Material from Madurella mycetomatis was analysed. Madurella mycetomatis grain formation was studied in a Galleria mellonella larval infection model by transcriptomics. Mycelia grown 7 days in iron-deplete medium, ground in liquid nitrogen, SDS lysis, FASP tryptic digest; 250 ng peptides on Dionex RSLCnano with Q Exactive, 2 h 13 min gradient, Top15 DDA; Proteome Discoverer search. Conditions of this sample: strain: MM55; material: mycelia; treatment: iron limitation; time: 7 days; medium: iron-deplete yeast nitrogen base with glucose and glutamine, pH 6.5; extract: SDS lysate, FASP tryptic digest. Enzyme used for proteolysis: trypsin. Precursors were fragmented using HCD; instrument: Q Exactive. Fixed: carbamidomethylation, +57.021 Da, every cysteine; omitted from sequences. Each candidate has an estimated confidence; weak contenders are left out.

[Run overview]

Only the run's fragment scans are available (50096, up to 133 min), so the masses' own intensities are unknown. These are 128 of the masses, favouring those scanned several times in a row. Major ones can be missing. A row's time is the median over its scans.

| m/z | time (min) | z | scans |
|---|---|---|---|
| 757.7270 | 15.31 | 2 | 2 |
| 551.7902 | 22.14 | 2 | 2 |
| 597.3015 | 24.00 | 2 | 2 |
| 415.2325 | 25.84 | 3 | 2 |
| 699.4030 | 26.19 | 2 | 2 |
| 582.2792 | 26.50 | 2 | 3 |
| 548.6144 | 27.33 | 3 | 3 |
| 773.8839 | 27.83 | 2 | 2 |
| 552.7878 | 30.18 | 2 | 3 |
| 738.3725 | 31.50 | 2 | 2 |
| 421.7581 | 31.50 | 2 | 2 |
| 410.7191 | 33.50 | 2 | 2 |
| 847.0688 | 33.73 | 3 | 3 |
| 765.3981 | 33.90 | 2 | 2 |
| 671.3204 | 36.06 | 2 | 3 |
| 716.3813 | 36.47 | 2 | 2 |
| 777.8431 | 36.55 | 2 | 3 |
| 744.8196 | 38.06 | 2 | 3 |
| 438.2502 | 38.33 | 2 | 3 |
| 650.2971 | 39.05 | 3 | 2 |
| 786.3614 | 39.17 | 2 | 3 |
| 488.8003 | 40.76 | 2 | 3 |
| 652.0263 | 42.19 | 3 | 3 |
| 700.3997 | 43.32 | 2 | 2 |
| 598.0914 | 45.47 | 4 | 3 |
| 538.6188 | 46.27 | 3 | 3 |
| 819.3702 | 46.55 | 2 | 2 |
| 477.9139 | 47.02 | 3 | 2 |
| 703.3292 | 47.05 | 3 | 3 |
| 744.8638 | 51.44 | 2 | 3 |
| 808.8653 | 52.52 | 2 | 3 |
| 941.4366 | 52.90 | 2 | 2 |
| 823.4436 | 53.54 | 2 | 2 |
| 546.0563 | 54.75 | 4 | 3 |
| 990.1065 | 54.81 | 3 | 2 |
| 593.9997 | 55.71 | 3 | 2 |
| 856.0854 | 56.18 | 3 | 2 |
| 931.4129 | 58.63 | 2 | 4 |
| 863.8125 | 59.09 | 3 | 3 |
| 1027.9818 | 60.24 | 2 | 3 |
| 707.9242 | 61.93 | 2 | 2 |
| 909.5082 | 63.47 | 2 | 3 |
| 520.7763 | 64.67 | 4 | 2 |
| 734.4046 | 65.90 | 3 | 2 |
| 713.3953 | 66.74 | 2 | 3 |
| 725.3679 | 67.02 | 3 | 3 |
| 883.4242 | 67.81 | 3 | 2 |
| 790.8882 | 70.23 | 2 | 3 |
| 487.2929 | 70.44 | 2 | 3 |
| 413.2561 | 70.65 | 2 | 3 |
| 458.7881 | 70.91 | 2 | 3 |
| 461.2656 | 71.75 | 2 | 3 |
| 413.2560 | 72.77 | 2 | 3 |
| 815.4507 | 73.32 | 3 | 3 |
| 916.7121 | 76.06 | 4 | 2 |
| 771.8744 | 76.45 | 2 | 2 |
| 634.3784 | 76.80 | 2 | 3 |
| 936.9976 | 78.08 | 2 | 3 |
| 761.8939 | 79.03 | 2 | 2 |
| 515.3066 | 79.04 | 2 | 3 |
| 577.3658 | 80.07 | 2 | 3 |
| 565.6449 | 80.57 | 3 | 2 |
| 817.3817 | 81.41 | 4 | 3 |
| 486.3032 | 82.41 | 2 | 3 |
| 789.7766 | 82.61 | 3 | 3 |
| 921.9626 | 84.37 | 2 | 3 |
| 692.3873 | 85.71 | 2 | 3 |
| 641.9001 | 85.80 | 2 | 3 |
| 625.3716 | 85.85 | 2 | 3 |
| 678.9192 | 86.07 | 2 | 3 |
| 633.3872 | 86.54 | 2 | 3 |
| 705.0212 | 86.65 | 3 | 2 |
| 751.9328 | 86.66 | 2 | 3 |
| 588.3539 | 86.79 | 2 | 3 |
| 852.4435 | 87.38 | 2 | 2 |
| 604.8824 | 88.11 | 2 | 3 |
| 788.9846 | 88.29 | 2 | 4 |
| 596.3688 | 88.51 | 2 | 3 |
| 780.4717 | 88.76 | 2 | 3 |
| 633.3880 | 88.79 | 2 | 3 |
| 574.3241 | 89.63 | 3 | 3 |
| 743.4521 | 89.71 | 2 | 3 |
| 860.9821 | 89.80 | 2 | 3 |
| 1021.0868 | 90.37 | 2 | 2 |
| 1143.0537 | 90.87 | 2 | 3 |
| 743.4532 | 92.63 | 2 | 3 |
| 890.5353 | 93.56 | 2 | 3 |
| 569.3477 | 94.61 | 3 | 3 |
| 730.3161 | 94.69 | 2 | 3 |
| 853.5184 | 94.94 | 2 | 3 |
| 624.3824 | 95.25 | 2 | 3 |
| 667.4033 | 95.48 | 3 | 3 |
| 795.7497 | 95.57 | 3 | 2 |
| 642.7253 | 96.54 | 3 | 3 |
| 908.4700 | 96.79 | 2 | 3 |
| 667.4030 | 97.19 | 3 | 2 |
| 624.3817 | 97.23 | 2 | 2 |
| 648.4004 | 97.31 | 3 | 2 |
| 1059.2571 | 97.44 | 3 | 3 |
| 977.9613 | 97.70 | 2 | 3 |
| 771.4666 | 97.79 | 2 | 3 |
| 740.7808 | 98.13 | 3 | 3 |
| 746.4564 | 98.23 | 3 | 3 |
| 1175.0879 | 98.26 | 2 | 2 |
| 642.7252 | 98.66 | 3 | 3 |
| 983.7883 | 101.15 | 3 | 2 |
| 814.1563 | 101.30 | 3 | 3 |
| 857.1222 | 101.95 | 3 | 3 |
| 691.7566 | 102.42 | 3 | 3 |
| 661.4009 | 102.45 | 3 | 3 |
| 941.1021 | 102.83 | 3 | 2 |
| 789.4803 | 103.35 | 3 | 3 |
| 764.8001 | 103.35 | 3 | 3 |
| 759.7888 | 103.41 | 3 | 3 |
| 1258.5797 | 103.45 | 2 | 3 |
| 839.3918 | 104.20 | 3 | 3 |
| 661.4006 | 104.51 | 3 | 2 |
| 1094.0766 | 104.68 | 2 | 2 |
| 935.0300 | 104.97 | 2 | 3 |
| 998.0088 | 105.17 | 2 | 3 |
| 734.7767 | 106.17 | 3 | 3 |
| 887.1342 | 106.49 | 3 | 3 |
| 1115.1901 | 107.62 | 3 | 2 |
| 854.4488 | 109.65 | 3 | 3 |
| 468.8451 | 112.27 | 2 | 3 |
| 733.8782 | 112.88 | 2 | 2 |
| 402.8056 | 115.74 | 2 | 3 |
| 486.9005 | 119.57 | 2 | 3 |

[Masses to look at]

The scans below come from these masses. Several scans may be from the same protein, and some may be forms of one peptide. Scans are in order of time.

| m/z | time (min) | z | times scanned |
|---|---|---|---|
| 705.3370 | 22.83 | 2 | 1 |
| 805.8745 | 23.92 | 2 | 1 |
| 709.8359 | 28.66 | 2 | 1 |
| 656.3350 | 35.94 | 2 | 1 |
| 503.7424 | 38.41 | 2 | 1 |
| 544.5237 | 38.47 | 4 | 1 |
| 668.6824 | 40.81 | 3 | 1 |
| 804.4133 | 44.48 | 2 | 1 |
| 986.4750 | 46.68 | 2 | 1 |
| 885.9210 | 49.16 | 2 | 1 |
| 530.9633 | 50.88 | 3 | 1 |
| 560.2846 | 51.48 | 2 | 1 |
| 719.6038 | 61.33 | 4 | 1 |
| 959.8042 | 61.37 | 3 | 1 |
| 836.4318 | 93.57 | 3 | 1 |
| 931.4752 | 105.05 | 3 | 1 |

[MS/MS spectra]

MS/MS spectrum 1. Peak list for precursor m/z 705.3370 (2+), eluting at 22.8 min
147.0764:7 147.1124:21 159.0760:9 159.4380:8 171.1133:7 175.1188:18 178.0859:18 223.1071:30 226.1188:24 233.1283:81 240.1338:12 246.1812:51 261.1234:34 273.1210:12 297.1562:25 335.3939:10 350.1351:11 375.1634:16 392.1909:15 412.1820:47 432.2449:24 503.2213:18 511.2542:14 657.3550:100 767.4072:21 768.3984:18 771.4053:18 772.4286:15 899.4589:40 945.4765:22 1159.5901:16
Leading candidate: YSPYNQPQADVK
Reliability: 99%
From: Ferredoxin--NADP reductase (MMYC01_205425, A0A175W331)
Interpreted peaks:
- 147.1124: y1
- 223.1071: a2
- 226.1188: QP internal
- 233.1283: PY-CO internal
- 246.1812: y2
- 261.1234: PY internal
- 297.1562: PQA internal
- 375.1634: PYN internal
- 412.1820: PQAD internal
- 432.2449: y4
- 503.2213: PYNQ internal
- 511.2542: PQADV internal
- 657.3550: y6
- 767.4072: y7-H2O
- 899.4589: y8

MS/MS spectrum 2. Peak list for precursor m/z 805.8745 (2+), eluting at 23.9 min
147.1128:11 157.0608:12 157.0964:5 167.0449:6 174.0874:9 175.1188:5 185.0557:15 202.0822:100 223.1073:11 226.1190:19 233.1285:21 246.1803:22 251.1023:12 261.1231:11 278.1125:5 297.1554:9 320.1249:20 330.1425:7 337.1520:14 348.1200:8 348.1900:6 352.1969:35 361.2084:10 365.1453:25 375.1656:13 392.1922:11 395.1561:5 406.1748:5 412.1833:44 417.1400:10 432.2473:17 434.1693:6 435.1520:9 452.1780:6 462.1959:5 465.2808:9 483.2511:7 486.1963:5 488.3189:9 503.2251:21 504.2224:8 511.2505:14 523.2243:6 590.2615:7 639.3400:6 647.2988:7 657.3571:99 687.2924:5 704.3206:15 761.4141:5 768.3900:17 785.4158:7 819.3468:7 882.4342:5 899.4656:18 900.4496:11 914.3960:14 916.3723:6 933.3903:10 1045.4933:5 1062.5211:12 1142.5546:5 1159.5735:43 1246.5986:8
Relative to scan 1, the neutral mass is about 201.08 Da heavier. Recurring here: scan 1's y1, y2, y4, y6 and y8.
Leading candidate: SNYSPYNQPQADVK
Reliability: 99%
From: Ferredoxin--NADP reductase (MMYC01_205425, A0A175W331)
Interpreted peaks:
- 147.1128: y1
- 174.0874: a2
- 185.0557: b2-NH3
- 202.0822: b2
- 223.1073: YS-CO internal
- 226.1190: QP internal
- 233.1285: PY-CO internal
- 246.1803: y2
- 251.1023: YS internal
- 261.1231: PY internal
- 278.1125: NY internal
- 297.1554: PQA internal
- 337.1520: a3
- 348.1200: b3-NH3
- 361.2084: y3
- 365.1453: b3
- 375.1656: PYN internal
- 406.1748: YNQ internal
- 412.1833: PQAD internal
- 432.2473: y4
- 434.1693: b4-H2O
- 435.1520: b4-NH3
- 452.1780: b4
- 462.1959: NYSP internal
- 503.2251: PYNQ internal
- 511.2505: PQADV internal
- 639.3400: y6-H2O
- 657.3571: y6
- 768.3900: y7-NH3
- 785.4158: y7
- 882.4342: y8-NH3
- 899.4656: y8
- 1045.4933: y9-NH3
- 1062.5211: y9
- 1142.5546: y10-NH3
- 1159.5735: y10
- 1246.5986: y11

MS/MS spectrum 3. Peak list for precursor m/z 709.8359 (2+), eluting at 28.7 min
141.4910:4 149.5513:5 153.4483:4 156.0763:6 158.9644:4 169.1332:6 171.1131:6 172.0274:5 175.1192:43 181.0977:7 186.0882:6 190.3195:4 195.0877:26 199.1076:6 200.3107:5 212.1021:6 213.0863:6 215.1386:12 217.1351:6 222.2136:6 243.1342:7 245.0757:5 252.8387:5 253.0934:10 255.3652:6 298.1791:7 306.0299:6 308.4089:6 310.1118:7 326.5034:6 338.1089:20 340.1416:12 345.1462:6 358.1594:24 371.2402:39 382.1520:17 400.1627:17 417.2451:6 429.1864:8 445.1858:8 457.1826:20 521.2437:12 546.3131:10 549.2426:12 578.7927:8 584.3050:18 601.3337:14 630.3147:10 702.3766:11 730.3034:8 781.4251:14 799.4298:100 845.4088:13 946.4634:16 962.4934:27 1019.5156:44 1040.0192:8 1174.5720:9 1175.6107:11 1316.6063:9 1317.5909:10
Leading candidate: FDHGYPTPSLER
Reliability: 99%
From: Ferredoxin--NADP reductase (MMYC01_205425, A0A175W331)
Interpreted peaks:
- 171.1131: PT-CO internal
- 175.1192: y1
- 181.0977: PT-H2O internal
- 195.0877: HG internal
- 199.1076: PT internal
- 215.1386: LE-CO internal
- 243.1342: LE internal
- 253.0934: DH internal
- 310.1118: DHG internal
- 382.1520: b3-H2O
- 400.1627: b3
- 417.2451: y3
- 429.1864: a4
- 457.1826: b4
- 578.7927: y10++
- 584.3050: y5-NH3
- 601.3337: y5
- 702.3766: y6
- 781.4251: y7-H2O
- 799.4298: y7
- 962.4934: y8
- 1019.5156: y9

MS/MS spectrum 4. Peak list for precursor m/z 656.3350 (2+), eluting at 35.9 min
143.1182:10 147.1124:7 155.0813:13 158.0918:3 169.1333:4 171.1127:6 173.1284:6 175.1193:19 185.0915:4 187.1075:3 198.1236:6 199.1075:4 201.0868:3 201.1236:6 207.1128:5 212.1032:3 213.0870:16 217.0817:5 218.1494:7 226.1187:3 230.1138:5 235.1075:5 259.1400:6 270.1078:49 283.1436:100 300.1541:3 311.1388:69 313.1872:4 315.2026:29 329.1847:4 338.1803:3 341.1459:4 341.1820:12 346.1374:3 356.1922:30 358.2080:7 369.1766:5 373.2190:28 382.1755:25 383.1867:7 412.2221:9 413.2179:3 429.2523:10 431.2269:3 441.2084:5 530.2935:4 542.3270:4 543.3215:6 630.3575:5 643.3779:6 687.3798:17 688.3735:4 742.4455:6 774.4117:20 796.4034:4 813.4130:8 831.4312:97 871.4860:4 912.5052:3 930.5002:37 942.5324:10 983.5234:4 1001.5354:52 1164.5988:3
Leading candidate: FYAVGSGSGIPTR
Reliability: 99%
From: Ferredoxin--NADP reductase (MMYC01_205425, A0A175W331)
Interpreted peaks:
- 143.1182: AV-CO internal
- 158.0918: y1-NH3
- 171.1127: AV internal
- 175.1193: y1
- 199.1075: PT internal
- 207.1128: YA-CO internal
- 235.1075: YA internal
- 259.1400: y2-NH3
- 283.1436: a2
- 311.1388: b2
- 356.1922: y3-NH3
- 373.2190: y3
- 382.1755: b3
- 543.3215: y5
- 630.3575: y6
- 687.3798: y7
- 774.4117: y8
- 813.4130: y9-H2O
- 831.4312: y9
- 930.5002: y10
- 983.5234: y11-H2O
- 1001.5354: y11
- 1164.5988: y12

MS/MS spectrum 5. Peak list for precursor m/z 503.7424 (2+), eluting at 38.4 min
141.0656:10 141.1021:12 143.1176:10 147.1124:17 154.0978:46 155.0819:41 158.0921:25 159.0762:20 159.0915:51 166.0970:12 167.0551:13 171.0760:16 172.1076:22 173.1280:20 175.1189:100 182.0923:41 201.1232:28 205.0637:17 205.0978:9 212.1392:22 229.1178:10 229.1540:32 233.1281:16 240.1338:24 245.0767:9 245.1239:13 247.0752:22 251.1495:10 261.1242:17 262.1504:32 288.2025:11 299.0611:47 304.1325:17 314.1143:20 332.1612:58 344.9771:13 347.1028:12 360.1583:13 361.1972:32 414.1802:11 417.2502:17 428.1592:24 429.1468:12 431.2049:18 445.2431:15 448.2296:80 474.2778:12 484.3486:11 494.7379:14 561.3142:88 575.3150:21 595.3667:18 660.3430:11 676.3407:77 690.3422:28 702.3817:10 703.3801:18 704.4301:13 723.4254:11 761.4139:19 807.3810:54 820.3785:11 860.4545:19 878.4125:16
Leading candidate: QAMDIWSR
Reliability: 99%
From: Ferredoxin--NADP reductase (MMYC01_205425, A0A175W331)
Interpreted peaks:
- 158.0921: y1-NH3
- 159.0915: W immonium
- 172.1076: a2
- 175.1189: y1
- 182.0923: b2-H2O
- 201.1232: DI-CO internal
- 229.1178: DI internal
- 245.1239: y2-NH3
- 247.0752: MD internal
- 262.1504: y2
- 314.1143: b3-NH3
- 360.1583: MDI internal
- 428.1592: b4-H2O
- 429.1468: b4-NH3
- 431.2049: y3-NH3
- 448.2296: y3
- 494.7379: prec-H2O++
- 561.3142: y4
- 676.3407: y5
- 807.3810: y6
- 878.4125: y7

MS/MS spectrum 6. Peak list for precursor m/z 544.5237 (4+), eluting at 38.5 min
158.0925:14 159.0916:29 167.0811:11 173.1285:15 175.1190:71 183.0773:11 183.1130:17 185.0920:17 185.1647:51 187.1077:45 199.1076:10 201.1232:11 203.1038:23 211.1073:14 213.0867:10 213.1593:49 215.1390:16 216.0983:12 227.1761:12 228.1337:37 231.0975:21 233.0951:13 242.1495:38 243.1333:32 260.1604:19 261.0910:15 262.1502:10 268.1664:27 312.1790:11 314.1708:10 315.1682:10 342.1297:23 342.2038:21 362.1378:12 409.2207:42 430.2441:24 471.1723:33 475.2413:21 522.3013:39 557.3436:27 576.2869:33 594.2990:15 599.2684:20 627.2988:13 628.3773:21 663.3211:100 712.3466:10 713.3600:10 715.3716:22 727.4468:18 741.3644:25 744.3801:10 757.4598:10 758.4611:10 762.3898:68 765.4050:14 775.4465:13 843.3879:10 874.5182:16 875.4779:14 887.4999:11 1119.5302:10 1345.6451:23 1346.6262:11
Leading candidate: INTEMIKPEDEIVSTYHR
Reliability: 99%
From: Ferredoxin--NADP reductase (MMYC01_205425, A0A175W331)
Interpreted peaks:
- 158.0925: y1-NH3
- 175.1190: y1
- 211.1073: b2-NH3
- 228.1337: b2
- 312.1790: y2
- 342.1297: PED internal
- 342.2038: EIV internal
- 362.1378: TEM internal
- 471.1723: PEDE internal
- 475.2413: y3
- 576.2869: y4
- 663.3211: y5
- 744.3801: y6-H2O
- 762.3898: y6
- 875.4779: y7
- 1119.5302: y9
- 1345.6451: y11

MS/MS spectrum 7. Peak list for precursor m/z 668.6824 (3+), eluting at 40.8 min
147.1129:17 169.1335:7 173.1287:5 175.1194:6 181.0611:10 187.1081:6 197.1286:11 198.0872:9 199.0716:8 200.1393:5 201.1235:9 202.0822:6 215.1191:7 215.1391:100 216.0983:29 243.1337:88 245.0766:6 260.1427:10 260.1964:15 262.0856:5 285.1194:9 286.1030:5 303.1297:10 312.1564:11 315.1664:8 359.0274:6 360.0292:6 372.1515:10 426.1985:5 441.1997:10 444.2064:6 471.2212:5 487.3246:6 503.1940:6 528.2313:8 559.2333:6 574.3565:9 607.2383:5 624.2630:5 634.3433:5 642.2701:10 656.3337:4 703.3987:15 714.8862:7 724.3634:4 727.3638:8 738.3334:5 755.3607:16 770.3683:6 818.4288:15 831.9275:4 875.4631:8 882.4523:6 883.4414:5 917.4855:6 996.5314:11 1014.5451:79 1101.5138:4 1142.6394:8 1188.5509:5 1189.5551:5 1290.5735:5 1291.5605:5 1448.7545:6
Leading candidate: LEVSQSSMKPVDESNLLK
Reliability: 99%
From: Ferredoxin--NADP reductase (MMYC01_205425, A0A175W331)
Interpreted peaks:
- 147.1129: y1
- 169.1335: PV-CO internal
- 187.1081: VS internal
- 197.1286: PV internal
- 198.0872: SQ-H2O internal
- 202.0822: SN internal
- 215.1391: a2
- 216.0983: SQ internal
- 243.1337: b2
- 245.0766: DE internal
- 260.1427: MK internal
- 260.1964: y2
- 285.1194: SQS-H2O internal
- 303.1297: SQS internal
- 312.1564: PVD internal
- 315.1664: VSQ internal
- 441.1997: PVDE internal
- 444.2064: EVSQ internal
- 487.3246: y4
- 528.2313: PVDES internal
- 574.3565: y5
- 642.2701: PVDESN internal
- 703.3987: y6
- 818.4288: y7
- 831.9275: y15++
- 917.4855: y8
- 996.5314: y9-H2O
- 1014.5451: y9
- 1142.6394: y10

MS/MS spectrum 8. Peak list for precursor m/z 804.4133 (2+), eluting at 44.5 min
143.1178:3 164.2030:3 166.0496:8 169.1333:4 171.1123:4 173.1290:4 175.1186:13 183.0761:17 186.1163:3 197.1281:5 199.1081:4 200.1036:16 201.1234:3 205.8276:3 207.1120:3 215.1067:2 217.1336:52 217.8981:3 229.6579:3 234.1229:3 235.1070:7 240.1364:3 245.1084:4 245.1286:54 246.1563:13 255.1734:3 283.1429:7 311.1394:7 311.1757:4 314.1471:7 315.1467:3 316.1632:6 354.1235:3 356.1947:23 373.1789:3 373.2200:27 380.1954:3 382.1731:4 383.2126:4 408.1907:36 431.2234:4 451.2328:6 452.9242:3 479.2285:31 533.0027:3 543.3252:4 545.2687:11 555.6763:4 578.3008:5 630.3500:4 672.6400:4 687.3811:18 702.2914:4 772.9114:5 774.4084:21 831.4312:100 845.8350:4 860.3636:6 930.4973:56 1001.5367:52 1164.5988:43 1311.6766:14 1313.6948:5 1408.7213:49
Compared with scan 4, this peptide measures about 296.16 Da heavier. The peaks in common include that scan's y5, y6, y7, y8, y9, y10, y11 and y12.
Leading candidate: AQPFYAVGSGSGIPTR
Reliability: 99%
From: Ferredoxin--NADP reductase (MMYC01_205425, A0A175W331)
Interpreted peaks:
- 143.1178: AV-CO internal
- 171.1123: AV internal
- 175.1186: y1
- 183.0761: b2-NH3
- 199.1081: PT internal
- 200.1036: b2
- 207.1120: YA-CO internal
- 217.1336: PF-CO internal
- 235.1070: YA internal
- 245.1286: PF internal
- 283.1429: FY-CO internal
- 311.1394: FY internal
- 356.1947: y3-NH3
- 373.2200: y3
- 382.1731: FYA internal
- 408.1907: PFY internal
- 479.2285: PFYA internal
- 543.3252: y5
- 578.3008: PFYAV internal
- 630.3500: y6
- 687.3811: y7
- 774.4084: y8
- 831.4312: y9
- 930.4973: y10
- 1001.5367: y11
- 1164.5988: y12
- 1311.6766: y13
- 1408.7213: y14

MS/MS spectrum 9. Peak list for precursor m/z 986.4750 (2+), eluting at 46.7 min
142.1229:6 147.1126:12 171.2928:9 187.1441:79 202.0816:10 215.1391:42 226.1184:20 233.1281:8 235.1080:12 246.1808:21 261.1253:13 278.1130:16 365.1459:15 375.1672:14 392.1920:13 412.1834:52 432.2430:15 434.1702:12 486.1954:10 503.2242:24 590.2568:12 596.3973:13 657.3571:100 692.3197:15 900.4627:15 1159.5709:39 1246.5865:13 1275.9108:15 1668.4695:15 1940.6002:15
Compared with scan 2, the neutral mass is about 361.20 Da heavier. The peaks in common include that scan's y1, y2, y4, y6 and y10.
Leading candidate: TIFSNYSPYNQPQADVK
Reliability: 90%
From: Ferredoxin--NADP reductase (MMYC01_205425, A0A175W331)
Interpreted peaks:
- 147.1126: y1
- 187.1441: a2
- 202.0816: SN internal
- 215.1391: b2
- 226.1184: QP internal
- 233.1281: PY-CO internal
- 235.1080: FS internal
- 246.1808: y2
- 261.1253: PY internal
- 278.1130: NY internal
- 365.1459: SNY internal
- 375.1672: PYN internal
- 412.1834: PQAD internal
- 432.2430: y4
- 503.2242: PYNQ internal
- 657.3571: y6
- 1159.5709: y10

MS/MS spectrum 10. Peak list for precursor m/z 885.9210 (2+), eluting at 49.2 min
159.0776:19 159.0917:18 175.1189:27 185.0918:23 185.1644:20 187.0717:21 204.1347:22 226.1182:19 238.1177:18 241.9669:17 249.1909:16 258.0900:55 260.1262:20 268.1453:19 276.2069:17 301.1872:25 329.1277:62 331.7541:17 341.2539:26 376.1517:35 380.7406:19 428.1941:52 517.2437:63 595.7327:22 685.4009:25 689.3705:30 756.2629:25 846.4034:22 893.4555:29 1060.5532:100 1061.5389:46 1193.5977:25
Leading candidate: not identified

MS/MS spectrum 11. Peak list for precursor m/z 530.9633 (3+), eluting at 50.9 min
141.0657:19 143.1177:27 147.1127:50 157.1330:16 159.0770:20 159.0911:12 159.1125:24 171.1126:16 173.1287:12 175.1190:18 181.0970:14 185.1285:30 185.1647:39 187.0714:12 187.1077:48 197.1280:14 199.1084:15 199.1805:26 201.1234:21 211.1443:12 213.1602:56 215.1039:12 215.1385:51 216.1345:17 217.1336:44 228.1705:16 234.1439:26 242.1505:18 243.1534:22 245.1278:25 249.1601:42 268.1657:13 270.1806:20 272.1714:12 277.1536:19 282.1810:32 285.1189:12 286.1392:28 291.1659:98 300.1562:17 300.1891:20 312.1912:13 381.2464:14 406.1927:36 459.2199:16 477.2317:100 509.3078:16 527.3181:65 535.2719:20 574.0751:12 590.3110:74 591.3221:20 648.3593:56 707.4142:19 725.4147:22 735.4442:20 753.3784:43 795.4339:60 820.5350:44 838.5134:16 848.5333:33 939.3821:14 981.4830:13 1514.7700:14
Leading candidate: ADVKLPTLYLADGSK
Reliability: 99%
From: Ferredoxin--NADP reductase (MMYC01_205425, A0A175W331)
Interpreted peaks:
- 147.1127: y1
- 159.0770: a2
- 187.0714: b2
- 199.1084: b4-NH3++
- 216.1345: y2-H2O
- 234.1439: y2
- 286.1392: b3
- 291.1659: y3
- 300.1562: LAD internal
- 312.1912: LPT internal
- 406.1927: y4
- 459.2199: y5-H2O
- 477.2317: y5
- 509.3078: b5-H2O
- 527.3181: b5
- 590.3110: y6
- 707.4142: b7-H2O
- 725.4147: b7
- 753.3784: y7

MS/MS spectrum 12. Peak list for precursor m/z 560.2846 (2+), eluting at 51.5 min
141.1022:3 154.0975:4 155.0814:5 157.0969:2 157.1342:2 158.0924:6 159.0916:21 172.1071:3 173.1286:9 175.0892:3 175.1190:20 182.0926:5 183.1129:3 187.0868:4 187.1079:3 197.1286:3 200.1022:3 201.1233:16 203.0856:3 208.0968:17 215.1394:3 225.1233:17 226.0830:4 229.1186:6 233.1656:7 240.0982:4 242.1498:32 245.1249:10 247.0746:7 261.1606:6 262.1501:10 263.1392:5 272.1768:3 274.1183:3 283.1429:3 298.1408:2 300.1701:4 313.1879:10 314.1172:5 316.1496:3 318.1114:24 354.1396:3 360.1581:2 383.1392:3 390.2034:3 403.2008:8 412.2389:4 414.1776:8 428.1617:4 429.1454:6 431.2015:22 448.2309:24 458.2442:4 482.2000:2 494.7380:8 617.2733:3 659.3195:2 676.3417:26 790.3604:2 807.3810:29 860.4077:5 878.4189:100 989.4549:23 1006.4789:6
Against scan 5, the neutral mass is about 113.08 Da heavier. Shared peaks include scan 5's y1, y2, y3, y5, y6 and y7.
Leading candidate: LQAMDIWSR
Reliability: 99%
From: Ferredoxin--NADP reductase (MMYC01_205425, A0A175W331)
Interpreted peaks:
- 158.0924: y1-NH3
- 159.0916: W immonium
- 172.1071: QA-CO internal
- 175.0892: AM-CO internal
- 175.1190: y1
- 200.1022: QA internal
- 201.1233: DI-CO internal
- 203.0856: AM internal
- 225.1233: b2-NH3
- 229.1186: DI internal
- 242.1498: b2
- 245.1249: y2-NH3
- 247.0746: MD internal
- 262.1501: y2
- 272.1768: IW-CO internal
- 274.1183: WS internal
- 300.1701: IW internal
- 313.1879: b3
- 318.1114: AMD internal
- 360.1581: MDI internal
- 431.2015: y3-NH3
- 448.2309: y3
- 494.7380: y8-H2O++
- 659.3195: y5-NH3
- 676.3417: y5
- 790.3604: y6-NH3
- 807.3810: y6
- 860.4077: y7-H2O
- 878.4189: y7
- 989.4549: y8-NH3
- 1006.4789: y8

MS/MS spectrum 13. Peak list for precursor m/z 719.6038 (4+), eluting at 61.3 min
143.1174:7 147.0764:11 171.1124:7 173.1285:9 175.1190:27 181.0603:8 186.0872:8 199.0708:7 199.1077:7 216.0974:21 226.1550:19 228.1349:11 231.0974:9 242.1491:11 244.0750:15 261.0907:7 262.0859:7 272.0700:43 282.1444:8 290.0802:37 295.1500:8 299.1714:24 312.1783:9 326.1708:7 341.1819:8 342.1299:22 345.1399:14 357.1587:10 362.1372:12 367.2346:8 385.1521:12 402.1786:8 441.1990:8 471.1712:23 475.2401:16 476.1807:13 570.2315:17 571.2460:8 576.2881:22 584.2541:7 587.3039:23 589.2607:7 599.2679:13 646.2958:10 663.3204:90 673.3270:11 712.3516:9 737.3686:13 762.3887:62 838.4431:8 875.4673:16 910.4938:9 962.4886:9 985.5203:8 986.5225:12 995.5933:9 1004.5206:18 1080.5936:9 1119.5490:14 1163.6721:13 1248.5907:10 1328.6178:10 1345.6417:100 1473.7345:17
Compared with scan 6, this peptide measures about 700.32 Da heavier. The peaks in common include scan 6's y2, y3, y4, y5, y6, y7, y9 and y11.
Leading candidate: ECIQGLINTEMIKPEDEIVSTYHR
Reliability: 99%
From: Ferredoxin--NADP reductase (MMYC01_205425, A0A175W331)
Interpreted peaks:
- 143.1174: GL-CO internal
- 171.1124: GL internal
- 175.1190: y1
- 186.0872: QG internal
- 216.0974: NT internal
- 226.1550: KP internal
- 228.1349: IN internal
- 231.0974: TE internal
- 242.1491: IQ internal
- 261.0907: EM internal
- 262.0859: a2
- 272.0700: b2-H2O
- 290.0802: b2
- 295.1500: y2-NH3
- 299.1714: IQG internal
- 312.1783: y2
- 342.1299: PED internal
- 345.1399: NTE internal
- 362.1372: TEM internal
- 385.1521: b3-H2O
- 402.1786: CIQ internal
- 471.1712: PEDE internal
- 475.2401: y3
- 476.1807: NTEM internal
- 570.2315: b5-H2O
- 576.2881: y4
- 584.2541: PEDEI internal
- 646.2958: y5-NH3
- 663.3204: y5
- 673.3270: y11++
- 737.3686: y12++
- 762.3887: y6
- 875.4673: y7
- 1004.5206: y8
- 1119.5490: y9
- 1248.5907: y10
- 1328.6178: y11-NH3
- 1345.6417: y11
- 1473.7345: y12

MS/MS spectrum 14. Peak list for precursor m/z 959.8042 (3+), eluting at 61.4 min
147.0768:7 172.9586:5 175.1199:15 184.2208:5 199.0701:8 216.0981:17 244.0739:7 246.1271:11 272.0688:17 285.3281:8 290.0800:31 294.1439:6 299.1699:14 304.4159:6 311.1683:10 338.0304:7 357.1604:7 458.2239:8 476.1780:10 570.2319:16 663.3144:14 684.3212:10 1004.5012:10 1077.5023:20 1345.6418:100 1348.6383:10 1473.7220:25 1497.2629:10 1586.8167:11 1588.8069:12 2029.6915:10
Leading candidate: ECIQGLINTEMIKPEDEIVSTYHR as its M+2 isotope
Reliability: 90%
From: Ferredoxin--NADP reductase (MMYC01_205425, A0A175W331)
Interpreted peaks:
- 175.1199: y1
- 216.0981: NT internal
- 272.0688: b2-H2O
- 290.0800: b2
- 299.1699: IQG internal
- 458.2239: INTE internal
- 476.1780: NTEM internal
- 570.2319: b5-H2O
- 663.3144: y5
- 1004.5012: y8
- 1345.6418: y11
- 1473.7220: y12
- 1586.8167: y13

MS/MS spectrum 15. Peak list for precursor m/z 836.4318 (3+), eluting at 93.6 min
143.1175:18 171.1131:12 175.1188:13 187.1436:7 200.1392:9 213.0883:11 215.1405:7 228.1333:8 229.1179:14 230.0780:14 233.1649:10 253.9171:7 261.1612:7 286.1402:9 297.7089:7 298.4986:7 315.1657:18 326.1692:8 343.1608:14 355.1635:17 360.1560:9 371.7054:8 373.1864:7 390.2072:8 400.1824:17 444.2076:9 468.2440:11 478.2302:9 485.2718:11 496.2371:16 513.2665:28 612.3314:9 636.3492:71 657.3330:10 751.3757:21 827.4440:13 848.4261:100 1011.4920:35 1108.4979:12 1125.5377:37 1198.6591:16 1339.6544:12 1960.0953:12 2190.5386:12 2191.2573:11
Leading candidate: AVDNIVSGAVELTLNYPDFVNTR
Reliability: 99%
From: Ferredoxin--NADP reductase (MMYC01_205425, A0A175W331)
Interpreted peaks:
- 143.1175: a2
- 171.1131: b2
- 175.1188: y1
- 187.1436: LT-CO internal
- 200.1392: NI-CO internal
- 213.0883: PD internal
- 215.1405: LT internal
- 228.1333: NI internal
- 229.1179: VE internal
- 230.0780: DN internal
- 286.1402: b3
- 315.1657: VNT internal
- 343.1608: DNI internal
- 360.1560: PDF internal
- 373.1864: y3-NH3
- 390.2072: y3
- 400.1824: b4
- 485.2718: a5
- 496.2371: b5-NH3
- 513.2665: b5
- 612.3314: b6
- 636.3492: y5
- 751.3757: y6
- 848.4261: y7
- 1011.4920: y8
- 1108.4979: y9-NH3
- 1125.5377: y9
- 1339.6544: y11

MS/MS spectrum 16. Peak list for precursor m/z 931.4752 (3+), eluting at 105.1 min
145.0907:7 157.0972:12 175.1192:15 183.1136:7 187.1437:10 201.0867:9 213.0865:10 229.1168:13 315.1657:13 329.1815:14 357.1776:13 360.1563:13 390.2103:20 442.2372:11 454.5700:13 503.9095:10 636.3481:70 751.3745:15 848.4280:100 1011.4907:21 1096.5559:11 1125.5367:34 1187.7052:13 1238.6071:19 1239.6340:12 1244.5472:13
Compared with scan 15, this peptide measures about 285.13 Da heavier. The peaks in common include that scan's y1, y3, y5, y6, y7, y8 and y9.
Leading candidate: GVEAVDNIVSGAVELTLNYPDFVNTR
Reliability: 90%
From: Ferredoxin--NADP reductase (MMYC01_205425, A0A175W331)
Interpreted peaks:
- 157.0972: b2
- 175.1192: y1
- 201.0867: EA internal
- 213.0865: PD internal
- 229.1168: VE internal
- 315.1657: VNT internal
- 329.1815: a4
- 357.1776: b4
- 360.1563: PDF internal
- 390.2103: y3
- 636.3481: y5
- 751.3745: y6
- 848.4280: y7
- 1011.4907: y8
- 1125.5367: y9

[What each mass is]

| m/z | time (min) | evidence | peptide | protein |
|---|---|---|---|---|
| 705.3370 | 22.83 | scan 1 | YSPYNQPQADVK | Ferredoxin--NADP reductase (A0A175W331) |
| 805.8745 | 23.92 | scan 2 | SNYSPYNQPQADVK | Ferredoxin--NADP reductase (A0A175W331) |
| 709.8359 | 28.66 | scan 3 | FDHGYPTPSLER | Ferredoxin--NADP reductase (A0A175W331) |
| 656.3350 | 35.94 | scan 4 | FYAVGSGSGIPTR | Ferredoxin--NADP reductase (A0A175W331) |
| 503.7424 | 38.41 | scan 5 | QAMDIWSR | Ferredoxin--NADP reductase (A0A175W331) |
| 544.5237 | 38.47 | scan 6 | INTEMIKPEDEIVSTYHR | Ferredoxin--NADP reductase (A0A175W331) |
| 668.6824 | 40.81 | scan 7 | LEVSQSSMKPVDESNLLK | Ferredoxin--NADP reductase (A0A175W331) |
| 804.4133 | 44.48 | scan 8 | AQPFYAVGSGSGIPTR | Ferredoxin--NADP reductase (A0A175W331) |
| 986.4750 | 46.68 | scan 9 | TIFSNYSPYNQPQADVK | Ferredoxin--NADP reductase (A0A175W331) |
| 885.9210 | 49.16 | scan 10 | unknown | - |
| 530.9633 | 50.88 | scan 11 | ADVKLPTLYLADGSK | Ferredoxin--NADP reductase (A0A175W331) |
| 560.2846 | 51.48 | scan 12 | LQAMDIWSR | Ferredoxin--NADP reductase (A0A175W331) |
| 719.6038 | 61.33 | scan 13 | ECIQGLINTEMIKPEDEIVSTYHR | Ferredoxin--NADP reductase (A0A175W331) |
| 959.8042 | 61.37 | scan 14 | ECIQGLINTEMIKPEDEIVSTYHR as its M+2 isotope | Ferredoxin--NADP reductase (A0A175W331) |
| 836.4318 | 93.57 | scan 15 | AVDNIVSGAVELTLNYPDFVNTR | Ferredoxin--NADP reductase (A0A175W331) |
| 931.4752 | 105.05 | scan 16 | GVEAVDNIVSGAVELTLNYPDFVNTR | Ferredoxin--NADP reductase (A0A175W331) |

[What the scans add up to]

- Scans 1, 2, 3, 4, 5, 6, 7, 8, 9, 11, 12, 13, 14, 15 and 16: 14 peptides of Ferredoxin--NADP reductase (MMYC01_205425, A0A175W331). These scans cover residues 327-354, 370-411, 413-424, 435-443, 463-488 and 496-511 of its 516 residues.